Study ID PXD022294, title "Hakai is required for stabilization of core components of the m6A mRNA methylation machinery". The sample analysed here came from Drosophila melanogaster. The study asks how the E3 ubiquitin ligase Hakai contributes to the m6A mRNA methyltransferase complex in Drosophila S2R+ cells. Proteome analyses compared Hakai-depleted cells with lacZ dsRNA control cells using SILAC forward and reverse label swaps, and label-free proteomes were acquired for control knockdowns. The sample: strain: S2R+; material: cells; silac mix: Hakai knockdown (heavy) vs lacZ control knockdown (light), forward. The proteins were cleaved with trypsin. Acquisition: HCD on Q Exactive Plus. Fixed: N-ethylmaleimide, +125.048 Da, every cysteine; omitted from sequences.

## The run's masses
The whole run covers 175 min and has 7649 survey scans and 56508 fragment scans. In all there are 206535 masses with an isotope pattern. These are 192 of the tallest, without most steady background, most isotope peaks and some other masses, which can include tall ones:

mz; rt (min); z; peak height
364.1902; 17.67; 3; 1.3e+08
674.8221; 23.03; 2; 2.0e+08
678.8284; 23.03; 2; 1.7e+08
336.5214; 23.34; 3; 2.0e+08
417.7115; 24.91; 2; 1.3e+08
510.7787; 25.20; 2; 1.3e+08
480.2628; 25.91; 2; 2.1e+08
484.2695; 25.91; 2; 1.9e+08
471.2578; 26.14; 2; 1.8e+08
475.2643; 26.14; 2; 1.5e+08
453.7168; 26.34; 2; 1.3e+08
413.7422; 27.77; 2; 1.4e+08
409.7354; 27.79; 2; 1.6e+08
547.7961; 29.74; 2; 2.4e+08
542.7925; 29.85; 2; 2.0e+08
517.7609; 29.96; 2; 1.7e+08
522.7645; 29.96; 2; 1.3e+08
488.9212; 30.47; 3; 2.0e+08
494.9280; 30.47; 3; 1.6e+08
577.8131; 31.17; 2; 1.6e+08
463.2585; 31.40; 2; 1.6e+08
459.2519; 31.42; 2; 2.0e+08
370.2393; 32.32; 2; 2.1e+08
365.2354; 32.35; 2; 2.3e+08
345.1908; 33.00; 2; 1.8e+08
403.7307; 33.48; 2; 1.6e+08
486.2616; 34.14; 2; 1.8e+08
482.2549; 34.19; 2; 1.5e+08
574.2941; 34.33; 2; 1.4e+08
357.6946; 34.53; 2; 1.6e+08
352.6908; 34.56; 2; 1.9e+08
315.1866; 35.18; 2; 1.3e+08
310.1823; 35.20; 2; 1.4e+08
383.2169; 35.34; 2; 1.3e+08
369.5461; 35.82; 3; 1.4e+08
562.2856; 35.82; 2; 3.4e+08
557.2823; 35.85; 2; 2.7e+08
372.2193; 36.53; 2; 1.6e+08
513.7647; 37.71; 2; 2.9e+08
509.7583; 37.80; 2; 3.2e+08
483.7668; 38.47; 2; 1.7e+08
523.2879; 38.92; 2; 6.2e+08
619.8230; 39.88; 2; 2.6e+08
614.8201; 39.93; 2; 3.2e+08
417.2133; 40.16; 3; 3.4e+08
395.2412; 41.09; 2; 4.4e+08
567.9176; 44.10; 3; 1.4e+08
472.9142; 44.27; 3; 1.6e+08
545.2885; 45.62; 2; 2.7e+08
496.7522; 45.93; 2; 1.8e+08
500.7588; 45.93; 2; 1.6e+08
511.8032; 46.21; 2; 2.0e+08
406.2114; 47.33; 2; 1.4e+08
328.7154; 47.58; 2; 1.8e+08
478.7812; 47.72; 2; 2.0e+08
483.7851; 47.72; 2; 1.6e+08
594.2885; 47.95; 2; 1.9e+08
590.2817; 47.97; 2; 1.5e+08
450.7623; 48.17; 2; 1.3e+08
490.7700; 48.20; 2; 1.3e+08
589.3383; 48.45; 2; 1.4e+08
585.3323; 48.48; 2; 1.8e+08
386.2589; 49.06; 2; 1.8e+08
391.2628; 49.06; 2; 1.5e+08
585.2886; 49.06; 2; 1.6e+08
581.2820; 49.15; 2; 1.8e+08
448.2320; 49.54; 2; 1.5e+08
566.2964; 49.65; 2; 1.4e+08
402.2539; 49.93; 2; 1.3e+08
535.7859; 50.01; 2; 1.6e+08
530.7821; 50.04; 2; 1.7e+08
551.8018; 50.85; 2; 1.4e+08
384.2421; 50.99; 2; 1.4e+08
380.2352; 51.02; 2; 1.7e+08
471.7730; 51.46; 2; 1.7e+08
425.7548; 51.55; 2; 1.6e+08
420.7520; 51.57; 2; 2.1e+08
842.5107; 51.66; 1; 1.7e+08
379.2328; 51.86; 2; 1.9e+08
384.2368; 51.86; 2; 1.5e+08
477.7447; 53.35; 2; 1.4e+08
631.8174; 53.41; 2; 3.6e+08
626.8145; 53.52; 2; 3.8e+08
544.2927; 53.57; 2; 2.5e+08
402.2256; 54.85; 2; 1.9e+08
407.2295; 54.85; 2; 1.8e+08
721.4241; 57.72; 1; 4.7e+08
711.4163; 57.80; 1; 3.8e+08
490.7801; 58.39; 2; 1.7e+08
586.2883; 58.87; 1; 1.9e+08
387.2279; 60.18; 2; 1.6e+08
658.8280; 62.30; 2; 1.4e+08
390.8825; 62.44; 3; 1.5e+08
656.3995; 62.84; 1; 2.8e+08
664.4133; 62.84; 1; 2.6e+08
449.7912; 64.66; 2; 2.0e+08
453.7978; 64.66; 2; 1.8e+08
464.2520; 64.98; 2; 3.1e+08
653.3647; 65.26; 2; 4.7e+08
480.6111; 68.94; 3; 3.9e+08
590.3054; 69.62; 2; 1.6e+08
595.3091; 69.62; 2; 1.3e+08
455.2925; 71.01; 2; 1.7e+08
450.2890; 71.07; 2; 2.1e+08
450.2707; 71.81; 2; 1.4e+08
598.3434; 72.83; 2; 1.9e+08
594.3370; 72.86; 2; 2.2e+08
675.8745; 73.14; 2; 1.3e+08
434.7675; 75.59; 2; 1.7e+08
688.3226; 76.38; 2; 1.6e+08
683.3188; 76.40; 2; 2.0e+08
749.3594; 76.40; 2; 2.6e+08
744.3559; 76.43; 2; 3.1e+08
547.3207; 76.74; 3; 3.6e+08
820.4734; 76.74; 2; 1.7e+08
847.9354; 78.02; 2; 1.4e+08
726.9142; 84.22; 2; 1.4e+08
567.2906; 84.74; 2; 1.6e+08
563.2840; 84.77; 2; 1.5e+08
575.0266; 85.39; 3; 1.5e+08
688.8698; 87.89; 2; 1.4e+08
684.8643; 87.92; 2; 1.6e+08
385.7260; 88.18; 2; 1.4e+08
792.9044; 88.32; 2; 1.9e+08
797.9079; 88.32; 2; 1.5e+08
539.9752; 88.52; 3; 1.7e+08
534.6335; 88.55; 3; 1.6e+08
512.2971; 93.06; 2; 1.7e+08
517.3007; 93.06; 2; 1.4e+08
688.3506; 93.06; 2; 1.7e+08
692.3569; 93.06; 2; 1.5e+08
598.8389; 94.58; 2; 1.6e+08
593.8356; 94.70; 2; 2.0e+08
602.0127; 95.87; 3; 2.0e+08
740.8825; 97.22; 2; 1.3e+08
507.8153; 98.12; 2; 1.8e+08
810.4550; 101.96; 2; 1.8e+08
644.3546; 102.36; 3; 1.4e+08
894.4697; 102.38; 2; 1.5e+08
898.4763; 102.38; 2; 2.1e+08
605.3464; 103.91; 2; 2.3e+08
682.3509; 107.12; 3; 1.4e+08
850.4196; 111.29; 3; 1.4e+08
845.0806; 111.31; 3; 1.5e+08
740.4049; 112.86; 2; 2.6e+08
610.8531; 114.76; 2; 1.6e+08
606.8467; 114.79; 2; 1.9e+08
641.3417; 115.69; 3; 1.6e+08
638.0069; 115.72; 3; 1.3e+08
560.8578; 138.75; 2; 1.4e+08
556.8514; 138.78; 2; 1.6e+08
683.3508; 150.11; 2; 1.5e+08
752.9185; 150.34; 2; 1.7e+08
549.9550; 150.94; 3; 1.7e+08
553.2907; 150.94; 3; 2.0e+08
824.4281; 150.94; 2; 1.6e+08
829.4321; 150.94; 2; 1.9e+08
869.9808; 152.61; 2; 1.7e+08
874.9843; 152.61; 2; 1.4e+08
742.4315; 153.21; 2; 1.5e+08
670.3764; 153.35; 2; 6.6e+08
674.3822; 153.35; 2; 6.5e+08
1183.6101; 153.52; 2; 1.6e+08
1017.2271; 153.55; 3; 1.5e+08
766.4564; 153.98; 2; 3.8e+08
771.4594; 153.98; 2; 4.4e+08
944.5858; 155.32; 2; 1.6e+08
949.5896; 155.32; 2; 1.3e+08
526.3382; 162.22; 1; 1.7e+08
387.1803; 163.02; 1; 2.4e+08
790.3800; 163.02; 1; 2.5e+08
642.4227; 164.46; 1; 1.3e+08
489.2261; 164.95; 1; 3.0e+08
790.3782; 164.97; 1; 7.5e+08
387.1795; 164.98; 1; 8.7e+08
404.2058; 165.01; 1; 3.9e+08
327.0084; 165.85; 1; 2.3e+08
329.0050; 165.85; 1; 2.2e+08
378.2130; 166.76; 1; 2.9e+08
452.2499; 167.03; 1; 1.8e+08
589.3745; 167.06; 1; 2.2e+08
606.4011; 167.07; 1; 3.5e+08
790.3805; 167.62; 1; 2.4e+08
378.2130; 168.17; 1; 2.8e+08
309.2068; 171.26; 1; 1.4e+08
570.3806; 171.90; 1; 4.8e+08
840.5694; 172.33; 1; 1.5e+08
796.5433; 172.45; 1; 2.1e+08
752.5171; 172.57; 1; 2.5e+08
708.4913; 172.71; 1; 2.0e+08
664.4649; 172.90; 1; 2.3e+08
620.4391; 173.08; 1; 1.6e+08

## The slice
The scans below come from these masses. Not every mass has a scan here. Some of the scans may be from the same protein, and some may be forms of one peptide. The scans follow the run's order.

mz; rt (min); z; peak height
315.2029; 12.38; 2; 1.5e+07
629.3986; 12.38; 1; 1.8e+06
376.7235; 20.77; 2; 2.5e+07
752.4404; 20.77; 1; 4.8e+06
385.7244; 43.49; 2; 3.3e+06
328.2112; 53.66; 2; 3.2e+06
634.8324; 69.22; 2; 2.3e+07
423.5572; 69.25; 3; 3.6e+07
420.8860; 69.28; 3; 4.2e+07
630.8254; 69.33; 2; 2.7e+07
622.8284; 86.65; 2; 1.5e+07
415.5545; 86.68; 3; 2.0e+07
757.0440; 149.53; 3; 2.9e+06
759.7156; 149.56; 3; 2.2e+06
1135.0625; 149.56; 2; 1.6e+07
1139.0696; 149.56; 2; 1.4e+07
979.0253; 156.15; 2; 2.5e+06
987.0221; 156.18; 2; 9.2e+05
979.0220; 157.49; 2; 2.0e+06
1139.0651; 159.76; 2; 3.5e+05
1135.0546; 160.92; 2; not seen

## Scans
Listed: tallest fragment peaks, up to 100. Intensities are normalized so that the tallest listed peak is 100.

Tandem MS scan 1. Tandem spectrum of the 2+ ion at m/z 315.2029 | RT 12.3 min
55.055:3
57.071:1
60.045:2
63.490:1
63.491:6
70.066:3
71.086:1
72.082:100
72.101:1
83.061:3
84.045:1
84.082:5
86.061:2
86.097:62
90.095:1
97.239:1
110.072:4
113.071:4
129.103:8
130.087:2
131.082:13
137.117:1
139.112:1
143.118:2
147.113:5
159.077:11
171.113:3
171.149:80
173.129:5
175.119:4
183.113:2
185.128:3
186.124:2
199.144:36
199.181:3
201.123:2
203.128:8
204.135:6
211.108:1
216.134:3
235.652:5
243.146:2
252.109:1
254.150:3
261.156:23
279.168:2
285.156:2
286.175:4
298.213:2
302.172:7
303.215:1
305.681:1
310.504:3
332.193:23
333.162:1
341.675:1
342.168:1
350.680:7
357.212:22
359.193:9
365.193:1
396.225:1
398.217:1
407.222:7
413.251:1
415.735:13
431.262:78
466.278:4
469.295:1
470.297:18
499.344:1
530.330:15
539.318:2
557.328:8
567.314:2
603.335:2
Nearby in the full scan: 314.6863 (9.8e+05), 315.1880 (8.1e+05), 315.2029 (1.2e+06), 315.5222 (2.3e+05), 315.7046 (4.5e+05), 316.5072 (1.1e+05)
Ion assignments: 72.082 [imm V], 171.149 [a(2)], 431.262 [y(5)], 199.144 [b(2)], 332.193 [y(4)], 261.156 [y(3)], 530.330 [y(6)], 129.103 [y(1)-H2O], 204.135 [y(2)], 84.082 [imm K-NH3], 147.113 [y(1)], 216.134 [y(5)^2], 171.113 [internal VA], 143.118 [internal VA-CO], 186.124 [y(2)-H2O], 130.087 [y(1)-NH3], 285.156 [internal VAGG], 243.146 [y(3)-H2O], 298.213 [b(3)]
Top candidate: VVVAGGK [99%]

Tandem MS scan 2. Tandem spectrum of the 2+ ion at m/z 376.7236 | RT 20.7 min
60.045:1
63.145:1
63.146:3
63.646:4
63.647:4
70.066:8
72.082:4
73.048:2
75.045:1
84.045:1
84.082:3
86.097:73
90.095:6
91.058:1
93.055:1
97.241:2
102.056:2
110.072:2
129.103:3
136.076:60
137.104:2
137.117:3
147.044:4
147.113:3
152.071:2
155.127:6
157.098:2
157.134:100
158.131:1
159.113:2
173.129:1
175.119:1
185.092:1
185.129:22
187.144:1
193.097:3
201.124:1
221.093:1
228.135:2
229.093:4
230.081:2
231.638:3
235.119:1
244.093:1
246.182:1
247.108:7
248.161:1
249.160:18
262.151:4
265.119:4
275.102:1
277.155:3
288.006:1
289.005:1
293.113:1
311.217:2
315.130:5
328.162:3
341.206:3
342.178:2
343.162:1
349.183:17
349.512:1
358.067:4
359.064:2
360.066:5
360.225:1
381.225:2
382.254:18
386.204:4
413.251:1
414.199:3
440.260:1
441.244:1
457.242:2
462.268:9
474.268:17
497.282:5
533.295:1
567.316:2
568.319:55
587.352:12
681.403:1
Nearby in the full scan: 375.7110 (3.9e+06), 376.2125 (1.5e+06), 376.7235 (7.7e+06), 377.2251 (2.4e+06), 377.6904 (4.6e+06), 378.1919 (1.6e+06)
Ion assignments: 157.134 [a(2)], 86.097 [imm L/I], 568.319 [y(6)], 185.129 [b(2)], 382.254 [y(4)], 155.127 [y(1)], 497.282 [y(5)], 315.130 [internal ADAG], 72.082 [imm V], 341.206 [y(7)^2], 137.117 [y(1)-H2O], 129.103 [internal GV-CO], 311.217 [y(3)], 228.135 [internal AGV], 157.098 [internal GV], 681.403 [y(7)], 244.093 [internal DAG], 343.162 [internal DAGV]
Top candidate: AIADAGVK[Label:13C(6)15N(2)] [99%]

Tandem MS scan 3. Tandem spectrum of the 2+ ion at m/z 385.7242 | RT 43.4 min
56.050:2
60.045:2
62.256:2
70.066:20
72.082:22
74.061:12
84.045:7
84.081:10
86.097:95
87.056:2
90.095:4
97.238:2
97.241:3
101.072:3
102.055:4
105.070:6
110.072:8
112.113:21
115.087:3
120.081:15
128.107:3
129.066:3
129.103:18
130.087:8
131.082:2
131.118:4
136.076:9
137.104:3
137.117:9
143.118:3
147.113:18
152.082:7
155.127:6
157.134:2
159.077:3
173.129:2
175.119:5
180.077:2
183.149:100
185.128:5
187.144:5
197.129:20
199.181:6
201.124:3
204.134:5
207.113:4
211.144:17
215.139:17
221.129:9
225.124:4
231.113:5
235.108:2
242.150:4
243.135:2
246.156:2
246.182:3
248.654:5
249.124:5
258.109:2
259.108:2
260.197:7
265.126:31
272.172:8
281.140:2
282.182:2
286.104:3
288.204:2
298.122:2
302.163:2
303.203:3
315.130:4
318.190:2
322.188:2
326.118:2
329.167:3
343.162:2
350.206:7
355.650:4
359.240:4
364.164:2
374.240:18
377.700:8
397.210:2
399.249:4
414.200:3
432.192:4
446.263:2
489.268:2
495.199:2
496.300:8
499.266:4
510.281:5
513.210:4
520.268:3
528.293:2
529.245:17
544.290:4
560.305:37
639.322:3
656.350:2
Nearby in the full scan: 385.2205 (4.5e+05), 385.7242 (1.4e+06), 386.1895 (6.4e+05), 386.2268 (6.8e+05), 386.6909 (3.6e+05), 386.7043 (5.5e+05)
Ion assignments: 183.149 [a(2)], 86.097 [imm L/I], 560.305 [y(6)], 72.082 [imm V], 70.066 [a(1)], 374.240 [y(4)], 129.103 [y(1)-H2O], 147.113 [y(1)], 211.144 [b(2)], 84.081 [imm K-NH3], 130.087 [y(1)-NH3], 185.128 [internal IA], 315.130 [internal ADAG], 101.072 [internal AG-CO], 129.066 [internal AG], 303.203 [y(3)], 246.182 [y(2)], 489.268 [y(5)], 397.210 [b(4)], 282.182 [b(3)], 258.109 [internal ADA], 157.134 [internal IA-CO], 343.162 [internal DAGV]
Top candidate: [Delta:H(2)C(2)]-AIADAGVK [75%]

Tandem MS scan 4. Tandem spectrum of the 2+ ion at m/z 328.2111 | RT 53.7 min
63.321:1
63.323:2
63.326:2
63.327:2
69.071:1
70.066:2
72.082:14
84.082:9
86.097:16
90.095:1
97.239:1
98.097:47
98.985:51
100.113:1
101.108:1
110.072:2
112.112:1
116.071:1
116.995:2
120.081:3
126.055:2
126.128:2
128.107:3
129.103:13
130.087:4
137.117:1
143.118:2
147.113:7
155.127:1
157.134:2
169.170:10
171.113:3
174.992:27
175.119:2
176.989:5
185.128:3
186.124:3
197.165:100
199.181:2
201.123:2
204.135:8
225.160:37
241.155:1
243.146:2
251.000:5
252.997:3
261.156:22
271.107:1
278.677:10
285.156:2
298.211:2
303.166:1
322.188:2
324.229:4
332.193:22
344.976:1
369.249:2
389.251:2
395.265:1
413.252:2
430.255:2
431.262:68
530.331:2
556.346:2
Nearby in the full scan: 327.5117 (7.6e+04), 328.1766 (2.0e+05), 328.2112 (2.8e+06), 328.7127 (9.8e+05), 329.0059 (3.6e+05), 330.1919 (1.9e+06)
Against scan 1, this peptide measures about 26.02 Da heavier. The peaks in common include scan 1's y(1), y(2), y(3), y(4), y(5) and y(6). Moved by the same mass: scan 1's b(2) to 225.160, b(3) to 324.229.
Ion assignments: 197.165 [a(2)], 431.262 [y(5)], 98.097 [a(1)], 225.160 [b(2)], 261.156 [y(3)], 332.193 [y(4)], 72.082 [imm V], 129.103 [y(1)-H2O], 84.082 [imm K-NH3], 204.135 [y(2)], 147.113 [y(1)], 324.229 [b(3)], 130.087 [y(1)-NH3], 171.113 [internal VA], 186.124 [y(2)-H2O], 285.156 [internal VAGG], 243.146 [y(3)-H2O], 530.331 [y(6)], 143.118 [internal VA-CO], 101.108 [imm K], 395.265 [b(4)]
Top candidate: [Delta:H(2)C(2)]-VVVAGGK [75%]

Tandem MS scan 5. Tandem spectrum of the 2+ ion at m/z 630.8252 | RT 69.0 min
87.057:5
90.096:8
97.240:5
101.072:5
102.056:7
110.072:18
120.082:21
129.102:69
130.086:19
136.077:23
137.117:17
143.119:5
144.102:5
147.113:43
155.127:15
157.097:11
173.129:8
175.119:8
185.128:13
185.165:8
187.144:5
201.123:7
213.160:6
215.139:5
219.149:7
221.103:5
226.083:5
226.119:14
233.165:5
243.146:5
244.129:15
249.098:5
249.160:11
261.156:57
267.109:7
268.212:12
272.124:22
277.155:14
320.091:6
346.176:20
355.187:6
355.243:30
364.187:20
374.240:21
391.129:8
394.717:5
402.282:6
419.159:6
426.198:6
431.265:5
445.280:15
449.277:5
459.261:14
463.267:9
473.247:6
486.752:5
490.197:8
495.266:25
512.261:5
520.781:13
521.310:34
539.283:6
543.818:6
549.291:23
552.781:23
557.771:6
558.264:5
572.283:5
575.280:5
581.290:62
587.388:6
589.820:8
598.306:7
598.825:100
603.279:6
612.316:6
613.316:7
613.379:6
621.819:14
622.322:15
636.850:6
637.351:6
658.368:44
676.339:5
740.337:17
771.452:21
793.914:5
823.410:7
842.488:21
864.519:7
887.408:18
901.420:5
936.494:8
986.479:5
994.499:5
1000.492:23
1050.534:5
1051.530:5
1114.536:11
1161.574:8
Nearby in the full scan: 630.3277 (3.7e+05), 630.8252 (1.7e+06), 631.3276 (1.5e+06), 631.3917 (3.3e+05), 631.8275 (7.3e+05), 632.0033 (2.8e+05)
Ion assignments: 598.825 [p-CH4SO^2], 129.102 [a(2)], 581.290 [y(10)^2], 261.156 [y(2)], 658.368 [y(5)], 147.113 [y(1)], 521.310 [y(4)], 495.266 [y(8)^2], 1000.492 [b(9)], 552.781 [y(9)^2], 549.291 [y(10)-CH4SO^2], 272.124 [b(3)], 374.240 [y(3)], 120.082 [imm F], 842.488 [y(7)], 771.452 [y(6)], 130.086 [y(1)-NH3], 110.072 [imm H], 887.408 [b(8)], 740.337 [b(7)], 622.322 [p-H2O^2 13C], 244.129 [a(3)], 621.819 [p-H2O^2], 520.781 [y(9)-CH4SO^2], 185.128 [internal AL], 1114.536 [b(10)], 157.097 [b(2)], 463.267 [y(8)-CH4SO^2], 391.129 [internal GDM[Oxidation]A], 936.494 [b(9)-CH4SO], 1161.574 [y(10)], 490.197 [b(5)], 823.410 [b(8)-CH4SO], 419.159 [b(4)], 320.091 [internal GDM[Oxidation]], 426.198 [b(5)-CH4SO], 539.283 [b(6)-CH4SO], 557.771 [b(10)^2], 603.279 [b(6)], 1051.530 [b(10)-CH4SO 13C], 676.339 [b(7)-CH4SO], 572.283 [y(10)-H2O^2], 243.146 [y(2)-H2O], 87.057 [imm N], 486.752 [y(8)-NH3^2], 512.261 [internal HFLN], 1050.534 [b(10)-CH4SO]
Top candidate: VGDM[Oxidation]ALHFLNK [99%]

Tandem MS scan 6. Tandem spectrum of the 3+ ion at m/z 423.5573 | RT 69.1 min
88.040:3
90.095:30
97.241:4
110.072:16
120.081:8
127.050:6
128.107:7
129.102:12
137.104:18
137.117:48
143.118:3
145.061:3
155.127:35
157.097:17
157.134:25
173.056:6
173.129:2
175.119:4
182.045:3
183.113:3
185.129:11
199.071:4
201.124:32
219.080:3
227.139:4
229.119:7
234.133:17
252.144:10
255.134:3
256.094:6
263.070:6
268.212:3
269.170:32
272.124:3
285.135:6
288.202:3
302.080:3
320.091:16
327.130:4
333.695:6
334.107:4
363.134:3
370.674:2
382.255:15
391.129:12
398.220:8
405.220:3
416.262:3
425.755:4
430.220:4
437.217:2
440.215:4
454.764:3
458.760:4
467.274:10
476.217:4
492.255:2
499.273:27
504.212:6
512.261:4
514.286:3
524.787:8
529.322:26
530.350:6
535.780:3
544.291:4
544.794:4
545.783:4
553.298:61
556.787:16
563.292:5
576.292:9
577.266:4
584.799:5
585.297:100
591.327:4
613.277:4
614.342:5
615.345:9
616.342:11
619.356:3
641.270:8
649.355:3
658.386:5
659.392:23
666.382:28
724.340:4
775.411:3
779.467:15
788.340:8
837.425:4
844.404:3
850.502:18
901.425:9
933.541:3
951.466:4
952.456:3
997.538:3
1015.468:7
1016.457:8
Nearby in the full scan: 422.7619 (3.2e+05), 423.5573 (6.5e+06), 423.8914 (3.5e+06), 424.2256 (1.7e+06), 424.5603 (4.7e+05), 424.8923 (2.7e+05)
Relative to scan 5, the neutral mass is about 8.01 Da heavier. The peaks in common include scan 5's b(2) and b(3). Moved by the same mass: that scan's y(1) to 155.127, y(2) to 269.170, y(3) to 382.255, y(4) to 529.322, y(5) to 666.382.
Ion assignments: 585.297 [y(10)^2], 553.298 [y(10)-CH4SO^2], 137.117 [y(1)-H2O], 155.127 [y(1)], 269.170 [y(2)], 666.382 [y(5)], 499.273 [y(8)^2], 529.322 [y(4)], 157.134 [internal AL-CO], 850.502 [y(7)], 157.097 [b(2)], 320.091 [internal GDM[Oxidation]], 556.787 [y(9)^2], 110.072 [imm H], 779.467 [y(6)], 382.255 [y(3)], 129.102 [a(2)], 391.129 [internal GDM[Oxidation]A], 185.129 [internal AL], 467.274 [y(8)-CH4SO^2], 252.144 [y(2)-NH3], 576.292 [y(10)-H2O^2], 398.220 [internal LHF], 120.081 [imm F], 524.787 [y(9)-CH4SO^2], 285.135 [internal HF], 333.695 [y(5)^2], 173.056 [internal GD], 263.070 [internal DM[Oxidation]], 334.107 [internal DM[Oxidation]A], 425.755 [y(7)^2], 512.261 [internal HFLN], 272.124 [b(3)], 88.040 [imm D], 933.541 [y(8)-CH4SO], 219.080 [internal M[Oxidation]A], 649.355 [y(5)-NH3], 997.538 [y(8)], 145.061 [internal GD-CO], 370.674 [b(7)^2]
Top candidate: VGDM[Oxidation]ALHFLNK[Label:13C(6)15N(2)] [99%]

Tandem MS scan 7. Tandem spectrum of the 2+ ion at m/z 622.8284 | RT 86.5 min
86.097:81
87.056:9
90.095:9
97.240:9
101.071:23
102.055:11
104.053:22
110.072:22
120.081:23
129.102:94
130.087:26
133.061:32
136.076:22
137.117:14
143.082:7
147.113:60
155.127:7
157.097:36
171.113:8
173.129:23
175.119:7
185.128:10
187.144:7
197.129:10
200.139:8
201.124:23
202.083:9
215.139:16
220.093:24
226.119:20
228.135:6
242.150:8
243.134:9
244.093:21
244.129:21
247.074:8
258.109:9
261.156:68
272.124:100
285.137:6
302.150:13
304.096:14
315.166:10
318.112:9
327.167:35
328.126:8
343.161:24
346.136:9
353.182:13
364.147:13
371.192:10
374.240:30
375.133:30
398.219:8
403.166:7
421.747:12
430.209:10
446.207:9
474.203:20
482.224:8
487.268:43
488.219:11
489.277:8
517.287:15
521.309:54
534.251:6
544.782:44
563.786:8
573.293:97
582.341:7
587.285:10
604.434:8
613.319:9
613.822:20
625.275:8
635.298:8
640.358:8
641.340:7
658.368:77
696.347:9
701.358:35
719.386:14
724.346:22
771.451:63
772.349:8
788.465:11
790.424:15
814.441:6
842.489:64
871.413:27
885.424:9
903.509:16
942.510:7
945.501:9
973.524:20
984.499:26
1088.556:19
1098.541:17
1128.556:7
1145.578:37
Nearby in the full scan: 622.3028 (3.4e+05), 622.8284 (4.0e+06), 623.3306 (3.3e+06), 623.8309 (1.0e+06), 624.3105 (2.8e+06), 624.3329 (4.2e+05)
Relative to scan 5, the neutral mass is about 15.99 Da lighter. Shared peaks include scan 5's b(3), y(1), y(2), y(3), y(4), y(5), y(6) and y(7). Shifted by that mass: scan 5's b(4) to 403.166, b(5) to 474.203, b(6) to 587.285, b(7) to 724.346, b(8) to 871.413.
Ion assignments: 272.124 [b(3)], 573.293 [y(10)^2], 129.102 [a(2)], 86.097 [imm L/I], 658.368 [y(5)], 261.156 [y(2)], 842.489 [y(7)], 771.451 [y(6)], 147.113 [y(1)], 521.309 [y(4)], 544.782 [y(9)^2], 487.268 [y(8)^2], 1145.578 [y(10)], 157.097 [b(2)], 374.240 [y(3)], 375.133 [internal GDMA], 871.413 [b(8)], 984.499 [b(9)], 130.087 [y(1)-NH3], 120.081 [imm F], 724.346 [b(7)], 104.053 [imm M], 110.072 [imm H], 244.129 [a(3)], 613.822 [p-H2O^2], 973.524 [y(8)], 474.203 [b(5)], 1088.556 [y(9)], 1098.541 [b(10)], 304.096 [internal GDM], 421.747 [y(7)^2], 185.128 [internal AL], 587.285 [b(6)], 696.347 [a(7)], 87.056 [imm N], 318.112 [internal DMA], 446.207 [a(5)], 200.139 [internal LN-CO], 398.219 [internal LHF], 247.074 [internal DM], 403.166 [b(4)], 641.340 [y(5)-NH3], 1128.556 [y(10)-NH3], 285.137 [internal HF], 228.135 [internal LN]
Top candidate: VGDMALHFLNK [99%]

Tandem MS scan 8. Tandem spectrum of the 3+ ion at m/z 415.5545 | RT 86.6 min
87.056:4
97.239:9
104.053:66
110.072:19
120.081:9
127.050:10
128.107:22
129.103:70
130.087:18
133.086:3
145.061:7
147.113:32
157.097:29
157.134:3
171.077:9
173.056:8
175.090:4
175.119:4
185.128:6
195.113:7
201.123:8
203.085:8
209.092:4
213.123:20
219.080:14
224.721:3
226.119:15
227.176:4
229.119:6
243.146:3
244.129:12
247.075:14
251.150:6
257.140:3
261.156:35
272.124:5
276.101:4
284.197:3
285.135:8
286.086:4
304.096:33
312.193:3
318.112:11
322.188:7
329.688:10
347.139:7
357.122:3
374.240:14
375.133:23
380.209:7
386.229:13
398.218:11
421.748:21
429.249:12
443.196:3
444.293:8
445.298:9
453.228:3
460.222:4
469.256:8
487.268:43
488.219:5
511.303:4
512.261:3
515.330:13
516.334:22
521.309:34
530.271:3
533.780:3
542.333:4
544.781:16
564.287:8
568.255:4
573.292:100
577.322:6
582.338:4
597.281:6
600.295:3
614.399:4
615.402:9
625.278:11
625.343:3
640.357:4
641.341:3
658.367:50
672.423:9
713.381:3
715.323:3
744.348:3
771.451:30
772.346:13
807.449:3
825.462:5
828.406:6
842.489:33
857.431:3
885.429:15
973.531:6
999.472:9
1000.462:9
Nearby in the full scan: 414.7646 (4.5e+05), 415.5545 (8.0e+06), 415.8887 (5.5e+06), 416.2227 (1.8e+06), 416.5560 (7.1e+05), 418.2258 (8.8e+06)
The same neutral mass as scan 7, at another charge and at about the same time. Recurring here: that scan's y(5), y(6), y(7), y(7)^2, y(8), y(8)^2, y(9)^2 and y(10)^2.
Ion assignments: 573.292 [y(10)^2], 129.103 [a(2)], 104.053 [imm M], 658.367 [y(5)], 487.268 [y(8)^2], 261.156 [y(2)], 521.309 [y(4)], 304.096 [internal GDM], 842.489 [y(7)], 147.113 [y(1)], 771.451 [y(6)], 157.097 [b(2)], 375.133 [internal GDMA], 421.748 [y(7)^2], 110.072 [imm H], 130.087 [y(1)-NH3], 544.781 [y(9)^2], 374.240 [y(3)], 247.075 [internal DM], 219.080 [internal DM-CO], 386.229 [y(6)^2], 244.129 [a(3)], 318.112 [internal DMA], 398.218 [internal LHF], 329.688 [y(5)^2], 120.081 [imm F], 285.135 [internal HF], 564.287 [y(10)-H2O^2], 203.085 [internal MA], 173.056 [internal GD], 469.256 [internal ALHF], 145.061 [internal GD-CO], 322.188 [internal ALH], 973.531 [y(8)], 251.150 [internal LH], 185.128 [internal AL], 272.124 [b(3)], 825.462 [y(7)-NH3], 175.090 [internal MA-CO], 87.056 [imm N], 511.303 [internal LHFL], 512.261 [internal HFLN], 243.146 [y(2)-H2O], 157.134 [internal AL-CO], 641.341 [y(5)-NH3], 453.228 [internal MALH], 257.140 [internal HF-CO]
Top candidate: VGDMALHFLNK [99%]

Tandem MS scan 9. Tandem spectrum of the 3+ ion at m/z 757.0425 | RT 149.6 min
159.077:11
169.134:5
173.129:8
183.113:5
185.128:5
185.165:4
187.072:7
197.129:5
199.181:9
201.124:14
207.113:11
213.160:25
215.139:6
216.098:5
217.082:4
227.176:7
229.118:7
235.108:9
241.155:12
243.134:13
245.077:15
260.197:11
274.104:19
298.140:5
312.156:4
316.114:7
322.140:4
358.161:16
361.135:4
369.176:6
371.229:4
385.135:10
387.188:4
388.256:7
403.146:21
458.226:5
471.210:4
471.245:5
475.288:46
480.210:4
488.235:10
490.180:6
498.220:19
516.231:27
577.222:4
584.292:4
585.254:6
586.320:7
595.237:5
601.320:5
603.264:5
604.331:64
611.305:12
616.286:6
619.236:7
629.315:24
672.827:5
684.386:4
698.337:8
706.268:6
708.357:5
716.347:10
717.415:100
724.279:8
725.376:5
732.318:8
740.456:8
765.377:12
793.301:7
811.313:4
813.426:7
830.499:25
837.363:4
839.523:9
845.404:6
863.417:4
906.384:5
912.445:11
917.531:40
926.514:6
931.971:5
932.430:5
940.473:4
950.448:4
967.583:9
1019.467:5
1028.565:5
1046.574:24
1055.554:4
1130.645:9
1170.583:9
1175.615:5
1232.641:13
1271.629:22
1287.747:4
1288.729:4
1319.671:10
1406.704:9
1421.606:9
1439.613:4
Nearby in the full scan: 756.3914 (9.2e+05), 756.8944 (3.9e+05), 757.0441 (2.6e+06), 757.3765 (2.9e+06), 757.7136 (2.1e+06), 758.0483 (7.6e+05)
Ion assignments: 717.415 [y(6)], 604.331 [y(5)], 475.288 [y(4)], 917.531 [y(8)], 516.231 [b(5)], 830.499 [y(7)], 629.315 [b(6)], 1046.574 [y(9)], 403.146 [b(4)], 498.220 [b(5)-H2O], 274.104 [b(3)], 358.161 [internal DEL], 245.077 [internal DE], 201.124 [internal LS], 1232.641 [y(11)], 243.134 [internal EL], 611.305 [b(6)-H2O], 207.113 [internal SF-CO], 260.197 [y(2)], 159.077 [b(2)], 1319.671 [y(12)], 488.235 [a(5)], 385.135 [b(4)-H2O], 716.347 [b(7)], 199.181 [internal LL-CO], 235.108 [internal SF], 1406.704 [y(13)], 1421.606 [b(14)-H2O], 173.129 [internal LS-CO], 698.337 [b(7)-H2O], 187.072 [internal AD], 586.320 [y(5)-H2O], 227.176 [internal LL], 316.114 [internal ADE], 388.256 [y(3)], 215.139 [internal EL-CO], 845.404 [b(8)-H2O], 601.320 [a(6)], 1175.615 [y(10)], 471.245 [internal DELL], 216.098 [internal SQ], 932.430 [b(9)-H2O], 1028.565 [y(9)-H2O], 1019.467 [b(10)-H2O], 458.226 [internal LESQ], 183.113 [internal LS-H2O], 863.417 [b(8)], 371.229 [y(3)-NH3], 950.448 [b(9)], 361.135 [internal SSGE], 1439.613 [b(14)], 322.140 [internal SFS], 217.082 [internal ES]
Top candidate: SADELLSFSSGEESLLESQIK [99%]

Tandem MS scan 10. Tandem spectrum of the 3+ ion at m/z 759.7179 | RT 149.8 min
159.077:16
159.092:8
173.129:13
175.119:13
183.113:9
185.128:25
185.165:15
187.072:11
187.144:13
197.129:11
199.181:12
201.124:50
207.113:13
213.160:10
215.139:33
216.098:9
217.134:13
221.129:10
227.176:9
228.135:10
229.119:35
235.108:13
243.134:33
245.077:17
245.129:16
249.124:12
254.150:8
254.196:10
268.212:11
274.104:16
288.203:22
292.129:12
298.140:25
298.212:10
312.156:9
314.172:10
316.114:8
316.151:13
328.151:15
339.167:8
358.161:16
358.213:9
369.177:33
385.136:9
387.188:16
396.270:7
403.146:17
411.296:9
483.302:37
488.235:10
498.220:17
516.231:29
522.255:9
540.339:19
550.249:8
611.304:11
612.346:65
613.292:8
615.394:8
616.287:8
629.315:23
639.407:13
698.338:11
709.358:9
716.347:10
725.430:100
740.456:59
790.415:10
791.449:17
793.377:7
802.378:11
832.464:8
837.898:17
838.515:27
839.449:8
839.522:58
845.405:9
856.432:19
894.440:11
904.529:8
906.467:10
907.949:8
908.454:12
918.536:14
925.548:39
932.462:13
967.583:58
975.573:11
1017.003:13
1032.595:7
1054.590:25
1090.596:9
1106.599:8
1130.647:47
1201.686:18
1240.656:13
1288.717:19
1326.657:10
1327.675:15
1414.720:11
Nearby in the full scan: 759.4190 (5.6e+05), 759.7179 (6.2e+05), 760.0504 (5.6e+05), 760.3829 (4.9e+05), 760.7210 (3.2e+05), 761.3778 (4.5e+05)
Relative to scan 9, this peptide measures about 8.03 Da heavier. Shared peaks include that scan's b(2), b(3), b(4), b(5), b(6) and b(7). Shifted by that mass: that scan's y(4) to 483.302, y(5) to 612.346, y(6) to 725.430, y(7) to 838.515, y(8) to 925.548.
Ion assignments: 725.430 [y(6)], 612.346 [y(5)], 925.548 [y(8)], 483.302 [y(4)], 516.231 [b(5)], 838.515 [y(7)], 1054.590 [y(9)], 629.315 [b(6)], 403.146 [b(4)], 498.220 [b(5)-H2O], 274.104 [b(3)], 159.077 [b(2)], 358.161 [internal DEL], 1327.675 [y(12)], 1240.656 [y(11)], 268.212 [y(2)], 611.304 [b(6)-H2O], 698.338 [b(7)-H2O], 1414.720 [y(13)], 488.235 [a(5)], 716.347 [b(7)], 845.405 [b(8)-H2O], 385.136 [b(4)-H2O], 316.114 [internal ADE], 396.270 [y(3)]
Top candidate: SADELLSFSSGEESLLESQIK[Label:13C(6)15N(2)] [99%]

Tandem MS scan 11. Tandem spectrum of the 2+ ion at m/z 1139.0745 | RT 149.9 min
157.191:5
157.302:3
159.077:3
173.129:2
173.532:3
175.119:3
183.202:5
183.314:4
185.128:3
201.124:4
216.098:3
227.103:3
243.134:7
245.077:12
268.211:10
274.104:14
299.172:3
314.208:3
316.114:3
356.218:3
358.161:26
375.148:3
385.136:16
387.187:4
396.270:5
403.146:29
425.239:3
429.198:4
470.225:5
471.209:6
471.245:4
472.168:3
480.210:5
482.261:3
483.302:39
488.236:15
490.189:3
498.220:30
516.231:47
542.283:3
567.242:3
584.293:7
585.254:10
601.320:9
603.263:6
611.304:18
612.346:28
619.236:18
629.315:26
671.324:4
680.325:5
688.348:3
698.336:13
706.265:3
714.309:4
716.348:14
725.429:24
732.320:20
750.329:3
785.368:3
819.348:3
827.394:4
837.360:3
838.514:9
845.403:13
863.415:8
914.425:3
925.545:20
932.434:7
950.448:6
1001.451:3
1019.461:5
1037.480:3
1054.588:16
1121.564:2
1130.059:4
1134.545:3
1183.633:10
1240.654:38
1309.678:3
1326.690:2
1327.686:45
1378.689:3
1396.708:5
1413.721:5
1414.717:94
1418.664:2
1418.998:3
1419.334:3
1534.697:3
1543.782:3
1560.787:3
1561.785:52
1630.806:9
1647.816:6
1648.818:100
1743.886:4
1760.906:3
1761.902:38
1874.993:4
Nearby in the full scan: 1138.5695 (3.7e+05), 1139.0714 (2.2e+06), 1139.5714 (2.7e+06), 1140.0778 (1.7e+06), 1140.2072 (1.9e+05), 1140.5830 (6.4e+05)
Same neutral mass as scan 10, in a different charge state and at about the same time. The peaks in common include scan 10's y(5), y(6), y(7), y(8), y(9), y(11), y(12) and y(13).
Ion assignments: 1648.818 [y(15)], 1414.717 [y(13)], 1561.785 [y(14)], 516.231 [b(5)], 1327.686 [y(12)], 483.302 [y(4)], 1761.902 [y(16)], 1240.654 [y(11)], 498.220 [b(5)-H2O], 403.146 [b(4)], 612.346 [y(5)], 358.161 [internal DEL], 629.315 [b(6)], 725.429 [y(6)], 925.545 [y(8)], 611.304 [b(6)-H2O], 1054.588 [y(9)], 385.136 [b(4)-H2O], 488.236 [a(5)], 716.348 [b(7)], 274.104 [b(3)], 698.336 [b(7)-H2O], 845.403 [b(8)-H2O], 245.077 [internal DE], 1183.633 [y(10)], 268.211 [y(2)], 1630.806 [y(15)-H2O], 601.320 [a(6)], 838.514 [y(7)], 863.415 [b(8)], 243.134 [internal EL], 932.434 [b(9)-H2O], 950.448 [b(9)], 1396.708 [y(13)-H2O], 396.270 [y(3)], 1019.461 [b(10)-H2O], 201.124 [internal LS], 1130.059 [p-H2O^2], 1874.993 [y(17)], 471.245 [internal DELL], 429.198 [internal ADEL], 1743.886 [y(16)-H2O], 1543.782 [y(14)-H2O], 1037.480 [b(10)], 216.098 [internal SQ], 688.348 [a(7)], 375.148 [a(4)], 1534.697 [b(15)-H2O], 316.114 [internal ADE], 159.077 [b(2)], 1309.678 [y(12)-H2O], 356.218 [internal ELL], 314.208 [internal LLS], 173.129 [internal LS-CO]
Top candidate: SADELLSFSSGEESLLESQIK[Label:13C(6)15N(2)] [90%]

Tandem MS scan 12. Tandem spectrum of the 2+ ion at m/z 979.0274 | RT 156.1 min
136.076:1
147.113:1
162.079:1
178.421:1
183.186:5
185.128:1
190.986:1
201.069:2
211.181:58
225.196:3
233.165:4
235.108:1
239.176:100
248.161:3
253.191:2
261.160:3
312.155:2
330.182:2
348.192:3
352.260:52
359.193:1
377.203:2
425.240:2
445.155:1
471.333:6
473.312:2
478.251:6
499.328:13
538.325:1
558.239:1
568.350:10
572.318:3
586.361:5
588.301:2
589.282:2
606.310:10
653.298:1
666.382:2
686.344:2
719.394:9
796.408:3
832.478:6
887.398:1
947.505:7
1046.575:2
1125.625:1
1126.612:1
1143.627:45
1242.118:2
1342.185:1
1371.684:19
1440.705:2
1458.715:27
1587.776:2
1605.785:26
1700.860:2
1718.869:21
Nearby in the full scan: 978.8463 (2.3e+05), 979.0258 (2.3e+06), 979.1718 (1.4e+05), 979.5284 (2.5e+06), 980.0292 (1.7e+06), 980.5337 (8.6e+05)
Ion assignments: 239.176 [b(2)], 211.181 [a(2)], 352.260 [b(3)], 1143.627 [y(10)], 1458.715 [y(12)], 1605.785 [y(13)], 1718.869 [y(14)], 1371.684 [y(11)], 499.328 [b(4)], 568.350 [b(5)-H2O], 606.310 [y(5)], 719.394 [y(6)], 947.505 [y(8)], 832.478 [y(7)], 471.333 [a(4)], 478.251 [y(4)], 586.361 [b(5)], 233.165 [internal IF-CO], 248.161 [y(2)], 348.192 [internal IFS], 261.160 [internal IF], 572.318 [y(10)^2], 796.408 [b(6)-H2O], 686.344 [y(11)^2], 1046.575 [y(9)], 312.155 [internal PVD], 1587.776 [y(13)-H2O], 377.203 [y(3)], 1440.705 [y(12)-H2O], 330.182 [internal IFS-H2O], 588.301 [y(5)-H2O], 589.282 [y(5)-NH3], 666.382 [internal PVDIIQ], 1700.860 [y(14)-H2O], 425.240 [internal PVDI], 538.325 [internal PVDII], 1125.625 [y(10)-H2O], 147.113 [y(1)], 359.193 [y(3)-H2O], 235.108 [internal FS]
Top candidate: [Delta:H(2)C(2)]-IVIFSCPVDIIQTETK [85%]

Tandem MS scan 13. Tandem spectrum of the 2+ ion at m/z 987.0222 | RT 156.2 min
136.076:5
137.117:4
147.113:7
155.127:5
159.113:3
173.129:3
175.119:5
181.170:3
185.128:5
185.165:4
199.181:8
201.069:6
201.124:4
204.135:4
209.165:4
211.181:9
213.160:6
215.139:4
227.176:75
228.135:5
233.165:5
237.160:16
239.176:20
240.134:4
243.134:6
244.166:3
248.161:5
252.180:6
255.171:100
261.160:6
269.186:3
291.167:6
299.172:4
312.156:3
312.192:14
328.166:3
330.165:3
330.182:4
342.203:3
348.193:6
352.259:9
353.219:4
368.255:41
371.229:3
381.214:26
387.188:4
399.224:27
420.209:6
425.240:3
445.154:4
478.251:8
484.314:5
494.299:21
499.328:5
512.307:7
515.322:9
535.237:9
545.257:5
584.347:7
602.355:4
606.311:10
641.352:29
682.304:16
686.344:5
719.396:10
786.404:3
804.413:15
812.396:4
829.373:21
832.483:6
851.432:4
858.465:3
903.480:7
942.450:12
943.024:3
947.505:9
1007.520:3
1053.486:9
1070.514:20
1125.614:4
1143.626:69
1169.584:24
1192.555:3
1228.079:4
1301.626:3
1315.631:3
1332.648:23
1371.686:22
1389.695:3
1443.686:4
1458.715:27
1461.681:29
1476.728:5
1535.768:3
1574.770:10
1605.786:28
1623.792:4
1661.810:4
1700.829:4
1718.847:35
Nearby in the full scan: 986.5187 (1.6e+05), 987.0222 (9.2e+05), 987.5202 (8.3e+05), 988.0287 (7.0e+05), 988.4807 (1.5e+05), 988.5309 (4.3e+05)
Compared with scan 12, the neutral mass is about 15.99 Da heavier. Shared peaks include that scan's y(6), y(7), y(8), y(10), y(11), y(11)^2, y(12) and y(13). Moved by the same mass: scan 12's b(2) to 255.171, b(3) to 368.255, b(4) to 515.322, b(5) to 602.355.
Ion assignments: 255.171 [b(2)], 227.176 [a(2)], 1143.626 [y(10)], 368.255 [b(3)], 1605.786 [y(13)], 1458.715 [y(12)], 1371.686 [y(11)], 237.160 [b(2)-H2O], 719.396 [y(6)], 606.311 [y(5)], 515.322 [b(4)], 947.505 [y(8)], 478.251 [y(4)], 147.113 [y(1)], 584.347 [b(5)-H2O], 213.160 [internal VI], 261.160 [internal IF], 348.193 [internal IFS], 832.483 [y(7)], 248.161 [y(2)], 233.165 [internal IF-CO], 686.344 [y(11)^2], 185.165 [internal VI-CO], 812.396 [b(6)-H2O], 851.432 [y(14)-NH3^2], 1125.614 [y(10)-H2O], 602.355 [b(5)], 330.182 [internal IFS-H2O], 342.203 [internal DII], 425.240 [internal PVDI], 312.156 [internal PVD]
Top candidate: [Acetyl]-IVIFSCPVDIIQTETK [85%]

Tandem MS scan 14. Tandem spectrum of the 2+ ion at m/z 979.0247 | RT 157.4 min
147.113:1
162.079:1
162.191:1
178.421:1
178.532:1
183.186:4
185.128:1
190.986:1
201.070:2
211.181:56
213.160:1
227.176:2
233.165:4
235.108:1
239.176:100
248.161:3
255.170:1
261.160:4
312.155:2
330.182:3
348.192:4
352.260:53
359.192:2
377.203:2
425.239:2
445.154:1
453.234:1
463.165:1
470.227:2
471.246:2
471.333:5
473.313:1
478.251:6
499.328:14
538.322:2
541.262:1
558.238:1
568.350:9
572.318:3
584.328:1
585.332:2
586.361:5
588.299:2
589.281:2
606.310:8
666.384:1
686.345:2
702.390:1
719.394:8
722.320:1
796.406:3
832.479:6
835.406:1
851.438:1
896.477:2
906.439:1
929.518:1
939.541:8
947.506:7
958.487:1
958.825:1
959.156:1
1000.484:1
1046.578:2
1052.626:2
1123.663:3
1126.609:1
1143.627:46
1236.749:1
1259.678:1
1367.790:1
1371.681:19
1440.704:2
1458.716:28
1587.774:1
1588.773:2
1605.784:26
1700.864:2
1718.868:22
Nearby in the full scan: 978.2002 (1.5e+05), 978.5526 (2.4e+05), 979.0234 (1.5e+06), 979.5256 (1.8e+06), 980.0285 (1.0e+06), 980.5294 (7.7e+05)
The same precursor as scan 12. The peaks in common include scan 12's y(9), y(10), y(10)^2, y(11), y(11)^2, y(12), y(13) and y(14).
Ion assignments: 239.176 [b(2)], 211.181 [a(2)], 352.260 [b(3)], 1143.627 [y(10)], 1458.716 [y(12)], 1605.784 [y(13)], 1718.868 [y(14)], 1371.681 [y(11)], 499.328 [b(4)], 568.350 [b(5)-H2O], 606.310 [y(5)], 719.394 [y(6)], 947.506 [y(8)], 832.479 [y(7)], 478.251 [y(4)], 586.361 [b(5)], 471.333 [a(4)], 233.165 [internal IF-CO], 261.160 [internal IF], 348.192 [internal IFS], 572.318 [y(10)^2], 248.161 [y(2)], 330.182 [internal IFS-H2O], 796.406 [b(6)-H2O], 686.345 [y(11)^2], 227.176 [internal II], 425.239 [internal PVDI], 1440.704 [y(12)-H2O], 1046.578 [y(9)], 377.203 [y(3)], 312.155 [internal PVD], 359.192 [y(3)-H2O], 589.281 [y(5)-NH3], 588.299 [y(5)-H2O], 538.322 [internal PVDII], 1588.773 [y(13)-H2O 13C], 1700.864 [y(14)-H2O], 1587.774 [y(13)-H2O], 666.384 [internal PVDIIQ], 445.154 [internal FSC-H2O], 235.108 [internal FS], 213.160 [internal VI], 1126.609 [y(10)-NH3], 147.113 [y(1)], 463.165 [internal FSC]
Top candidate: [Delta:H(2)C(2)]-IVIFSCPVDIIQTETK [90%]

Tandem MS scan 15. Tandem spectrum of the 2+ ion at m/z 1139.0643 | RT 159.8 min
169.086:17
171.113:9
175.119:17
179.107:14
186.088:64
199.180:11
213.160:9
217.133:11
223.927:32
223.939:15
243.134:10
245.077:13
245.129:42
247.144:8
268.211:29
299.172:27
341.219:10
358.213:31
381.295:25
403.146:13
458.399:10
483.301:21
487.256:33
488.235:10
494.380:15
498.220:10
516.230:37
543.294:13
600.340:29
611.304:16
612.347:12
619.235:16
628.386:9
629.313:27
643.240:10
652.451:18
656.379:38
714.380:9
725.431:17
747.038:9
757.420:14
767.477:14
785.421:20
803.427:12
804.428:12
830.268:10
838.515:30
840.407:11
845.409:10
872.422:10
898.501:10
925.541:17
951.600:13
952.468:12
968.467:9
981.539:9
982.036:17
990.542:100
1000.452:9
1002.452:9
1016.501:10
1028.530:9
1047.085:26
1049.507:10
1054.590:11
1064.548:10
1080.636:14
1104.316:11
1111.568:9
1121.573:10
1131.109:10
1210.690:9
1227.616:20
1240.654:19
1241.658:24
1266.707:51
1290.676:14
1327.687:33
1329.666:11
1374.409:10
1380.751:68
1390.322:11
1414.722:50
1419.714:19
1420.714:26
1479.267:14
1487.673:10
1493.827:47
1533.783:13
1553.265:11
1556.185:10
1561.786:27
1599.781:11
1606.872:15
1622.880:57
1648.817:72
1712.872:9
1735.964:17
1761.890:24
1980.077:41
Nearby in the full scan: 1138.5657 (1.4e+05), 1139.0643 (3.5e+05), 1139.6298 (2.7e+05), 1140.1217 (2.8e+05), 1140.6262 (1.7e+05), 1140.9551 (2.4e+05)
The same neutral mass as scan 10, in a different charge state, but 10 min later. The peaks in common include scan 10's y(5), y(6), y(7), y(8), y(9), y(11), y(12) and y(13).
Ion assignments: 1648.817 [y(15)], 1414.722 [y(13)], 516.230 [b(5)], 1327.687 [y(12)], 838.515 [y(7)], 268.211 [y(2)], 629.313 [b(6)], 1561.786 [y(14)], 1241.658 [y(11) 13C], 1761.890 [y(16)], 483.301 [y(4)], 1240.654 [y(11)], 725.431 [y(6)], 925.541 [y(8)], 611.304 [b(6)-H2O], 403.146 [b(4)], 612.347 [y(5)], 1054.590 [y(9)], 488.235 [a(5)], 845.409 [b(8)-H2O], 498.220 [b(5)-H2O]
Top candidate: SADELLSFSSGEESLLESQIK[Label:13C(6)15N(2)] [99%]

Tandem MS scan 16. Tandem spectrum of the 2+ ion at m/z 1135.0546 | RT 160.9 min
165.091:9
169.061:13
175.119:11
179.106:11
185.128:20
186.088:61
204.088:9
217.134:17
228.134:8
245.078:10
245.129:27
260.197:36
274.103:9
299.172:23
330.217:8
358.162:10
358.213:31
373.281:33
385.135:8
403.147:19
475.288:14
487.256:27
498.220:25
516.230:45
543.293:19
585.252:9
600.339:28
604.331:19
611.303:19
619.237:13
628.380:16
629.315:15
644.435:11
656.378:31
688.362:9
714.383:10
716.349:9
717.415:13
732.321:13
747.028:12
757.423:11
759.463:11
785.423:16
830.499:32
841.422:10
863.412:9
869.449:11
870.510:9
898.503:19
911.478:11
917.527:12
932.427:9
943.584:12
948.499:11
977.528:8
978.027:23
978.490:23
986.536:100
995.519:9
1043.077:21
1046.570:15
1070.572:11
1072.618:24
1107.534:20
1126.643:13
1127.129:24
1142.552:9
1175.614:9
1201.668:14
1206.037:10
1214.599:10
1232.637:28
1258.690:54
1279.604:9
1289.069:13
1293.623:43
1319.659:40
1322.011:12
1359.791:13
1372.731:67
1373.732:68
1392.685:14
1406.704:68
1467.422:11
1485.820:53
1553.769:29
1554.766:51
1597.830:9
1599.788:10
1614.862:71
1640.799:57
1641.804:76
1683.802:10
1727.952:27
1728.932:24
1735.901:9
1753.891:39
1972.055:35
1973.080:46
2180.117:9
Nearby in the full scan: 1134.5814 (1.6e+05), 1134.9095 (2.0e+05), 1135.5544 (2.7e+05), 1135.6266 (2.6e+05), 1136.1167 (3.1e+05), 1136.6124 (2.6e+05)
The same neutral mass as scan 9, at another charge, but 11 min later. Shared peaks include that scan's y(6), y(7), y(8), y(9), y(10), y(11), y(12) and y(13).
Ion assignments: 1641.804 [y(15) 13C], 1406.704 [y(13)], 1640.799 [y(15)], 1554.766 [y(14) 13C], 516.230 [b(5)], 1319.659 [y(12)], 1753.891 [y(16)], 260.197 [y(2)], 830.499 [y(7)], 1553.769 [y(14)], 1232.637 [y(11)], 498.220 [b(5)-H2O], 611.303 [b(6)-H2O], 403.147 [b(4)], 604.331 [y(5)], 629.315 [b(6)], 1046.570 [y(9)], 475.288 [y(4)], 717.415 [y(6)], 917.527 [y(8)], 358.162 [internal DEL], 932.427 [b(9)-H2O], 716.349 [b(7)], 1175.614 [y(10)], 863.412 [b(8)], 274.103 [b(3)], 385.135 [b(4)-H2O]
Top candidate: SADELLSFSSGEESLLESQIK [90%]
Probable second peptide in the scan: GQLPFIELNGEEIADSAIIIK (2+, m/z 1135.62): 186.088 [b(2)], 299.172 [b(3)], 373.281 [y(3)], 543.293 [b(5)], 644.435 [y(6)], 656.378 [b(6)], 759.463 [y(7)], 785.423 [b(7)], 898.503 [b(8)], 943.584 [y(9)], 1201.668 [y(11)], 1258.690 [y(12)], 1372.731 [y(13)], 1485.820 [y(14)], 1614.862 [y(15)], 1727.952 [y(16)], 1972.055 [y(18)]

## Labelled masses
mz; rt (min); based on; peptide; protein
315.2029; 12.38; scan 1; VVVAGGK; CCT8
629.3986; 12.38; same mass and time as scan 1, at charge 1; VVVAGGK; CCT8
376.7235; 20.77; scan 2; AIADAGVK[Label:13C(6)15N(2)]; CCT8
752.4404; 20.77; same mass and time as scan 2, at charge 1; AIADAGVK[Label:13C(6)15N(2)]; CCT8
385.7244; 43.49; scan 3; [Delta:H(2)C(2)]-AIADAGVK (uncertain); CCT8, if the peptide is right
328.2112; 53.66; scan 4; [Delta:H(2)C(2)]-VVVAGGK (uncertain); CCT8, if the peptide is right
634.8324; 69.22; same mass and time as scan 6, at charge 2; VGDM[Oxidation]ALHFLNK[Label:13C(6)15N(2)]; CCT8
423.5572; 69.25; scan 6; VGDM[Oxidation]ALHFLNK[Label:13C(6)15N(2)]; CCT8
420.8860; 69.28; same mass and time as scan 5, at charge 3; VGDM[Oxidation]ALHFLNK; CCT8
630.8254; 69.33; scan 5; VGDM[Oxidation]ALHFLNK; CCT8
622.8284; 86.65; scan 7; VGDMALHFLNK; CCT8
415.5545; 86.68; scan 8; VGDMALHFLNK; CCT8
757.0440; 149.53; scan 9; SADELLSFSSGEESLLESQIK; CCT8
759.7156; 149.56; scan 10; SADELLSFSSGEESLLESQIK[Label:13C(6)15N(2)]; CCT8
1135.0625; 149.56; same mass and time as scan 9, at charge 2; SADELLSFSSGEESLLESQIK; CCT8
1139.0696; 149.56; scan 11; SADELLSFSSGEESLLESQIK[Label:13C(6)15N(2)]; CCT8
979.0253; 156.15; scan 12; [Delta:H(2)C(2)]-IVIFSCPVDIIQTETK; CCT8
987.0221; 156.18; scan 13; [Acetyl]-IVIFSCPVDIIQTETK; CCT8
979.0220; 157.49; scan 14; [Delta:H(2)C(2)]-IVIFSCPVDIIQTETK; CCT8
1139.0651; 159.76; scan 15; SADELLSFSSGEESLLESQIK[Label:13C(6)15N(2)]; CCT8
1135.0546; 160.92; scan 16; SADELLSFSSGEESLLESQIK; CCT8

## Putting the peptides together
- Scans 1, 2, 5, 6, 7, 8, 9, 10, 11, 12, 13, 14, 15 and 16: 5 peptides of T-complex protein 1 subunit theta (CCT8, Q7K3J0). These scans cover residues 239-254 and 261-307 of its 546 residues. Scans 3 and 4 may belong here too.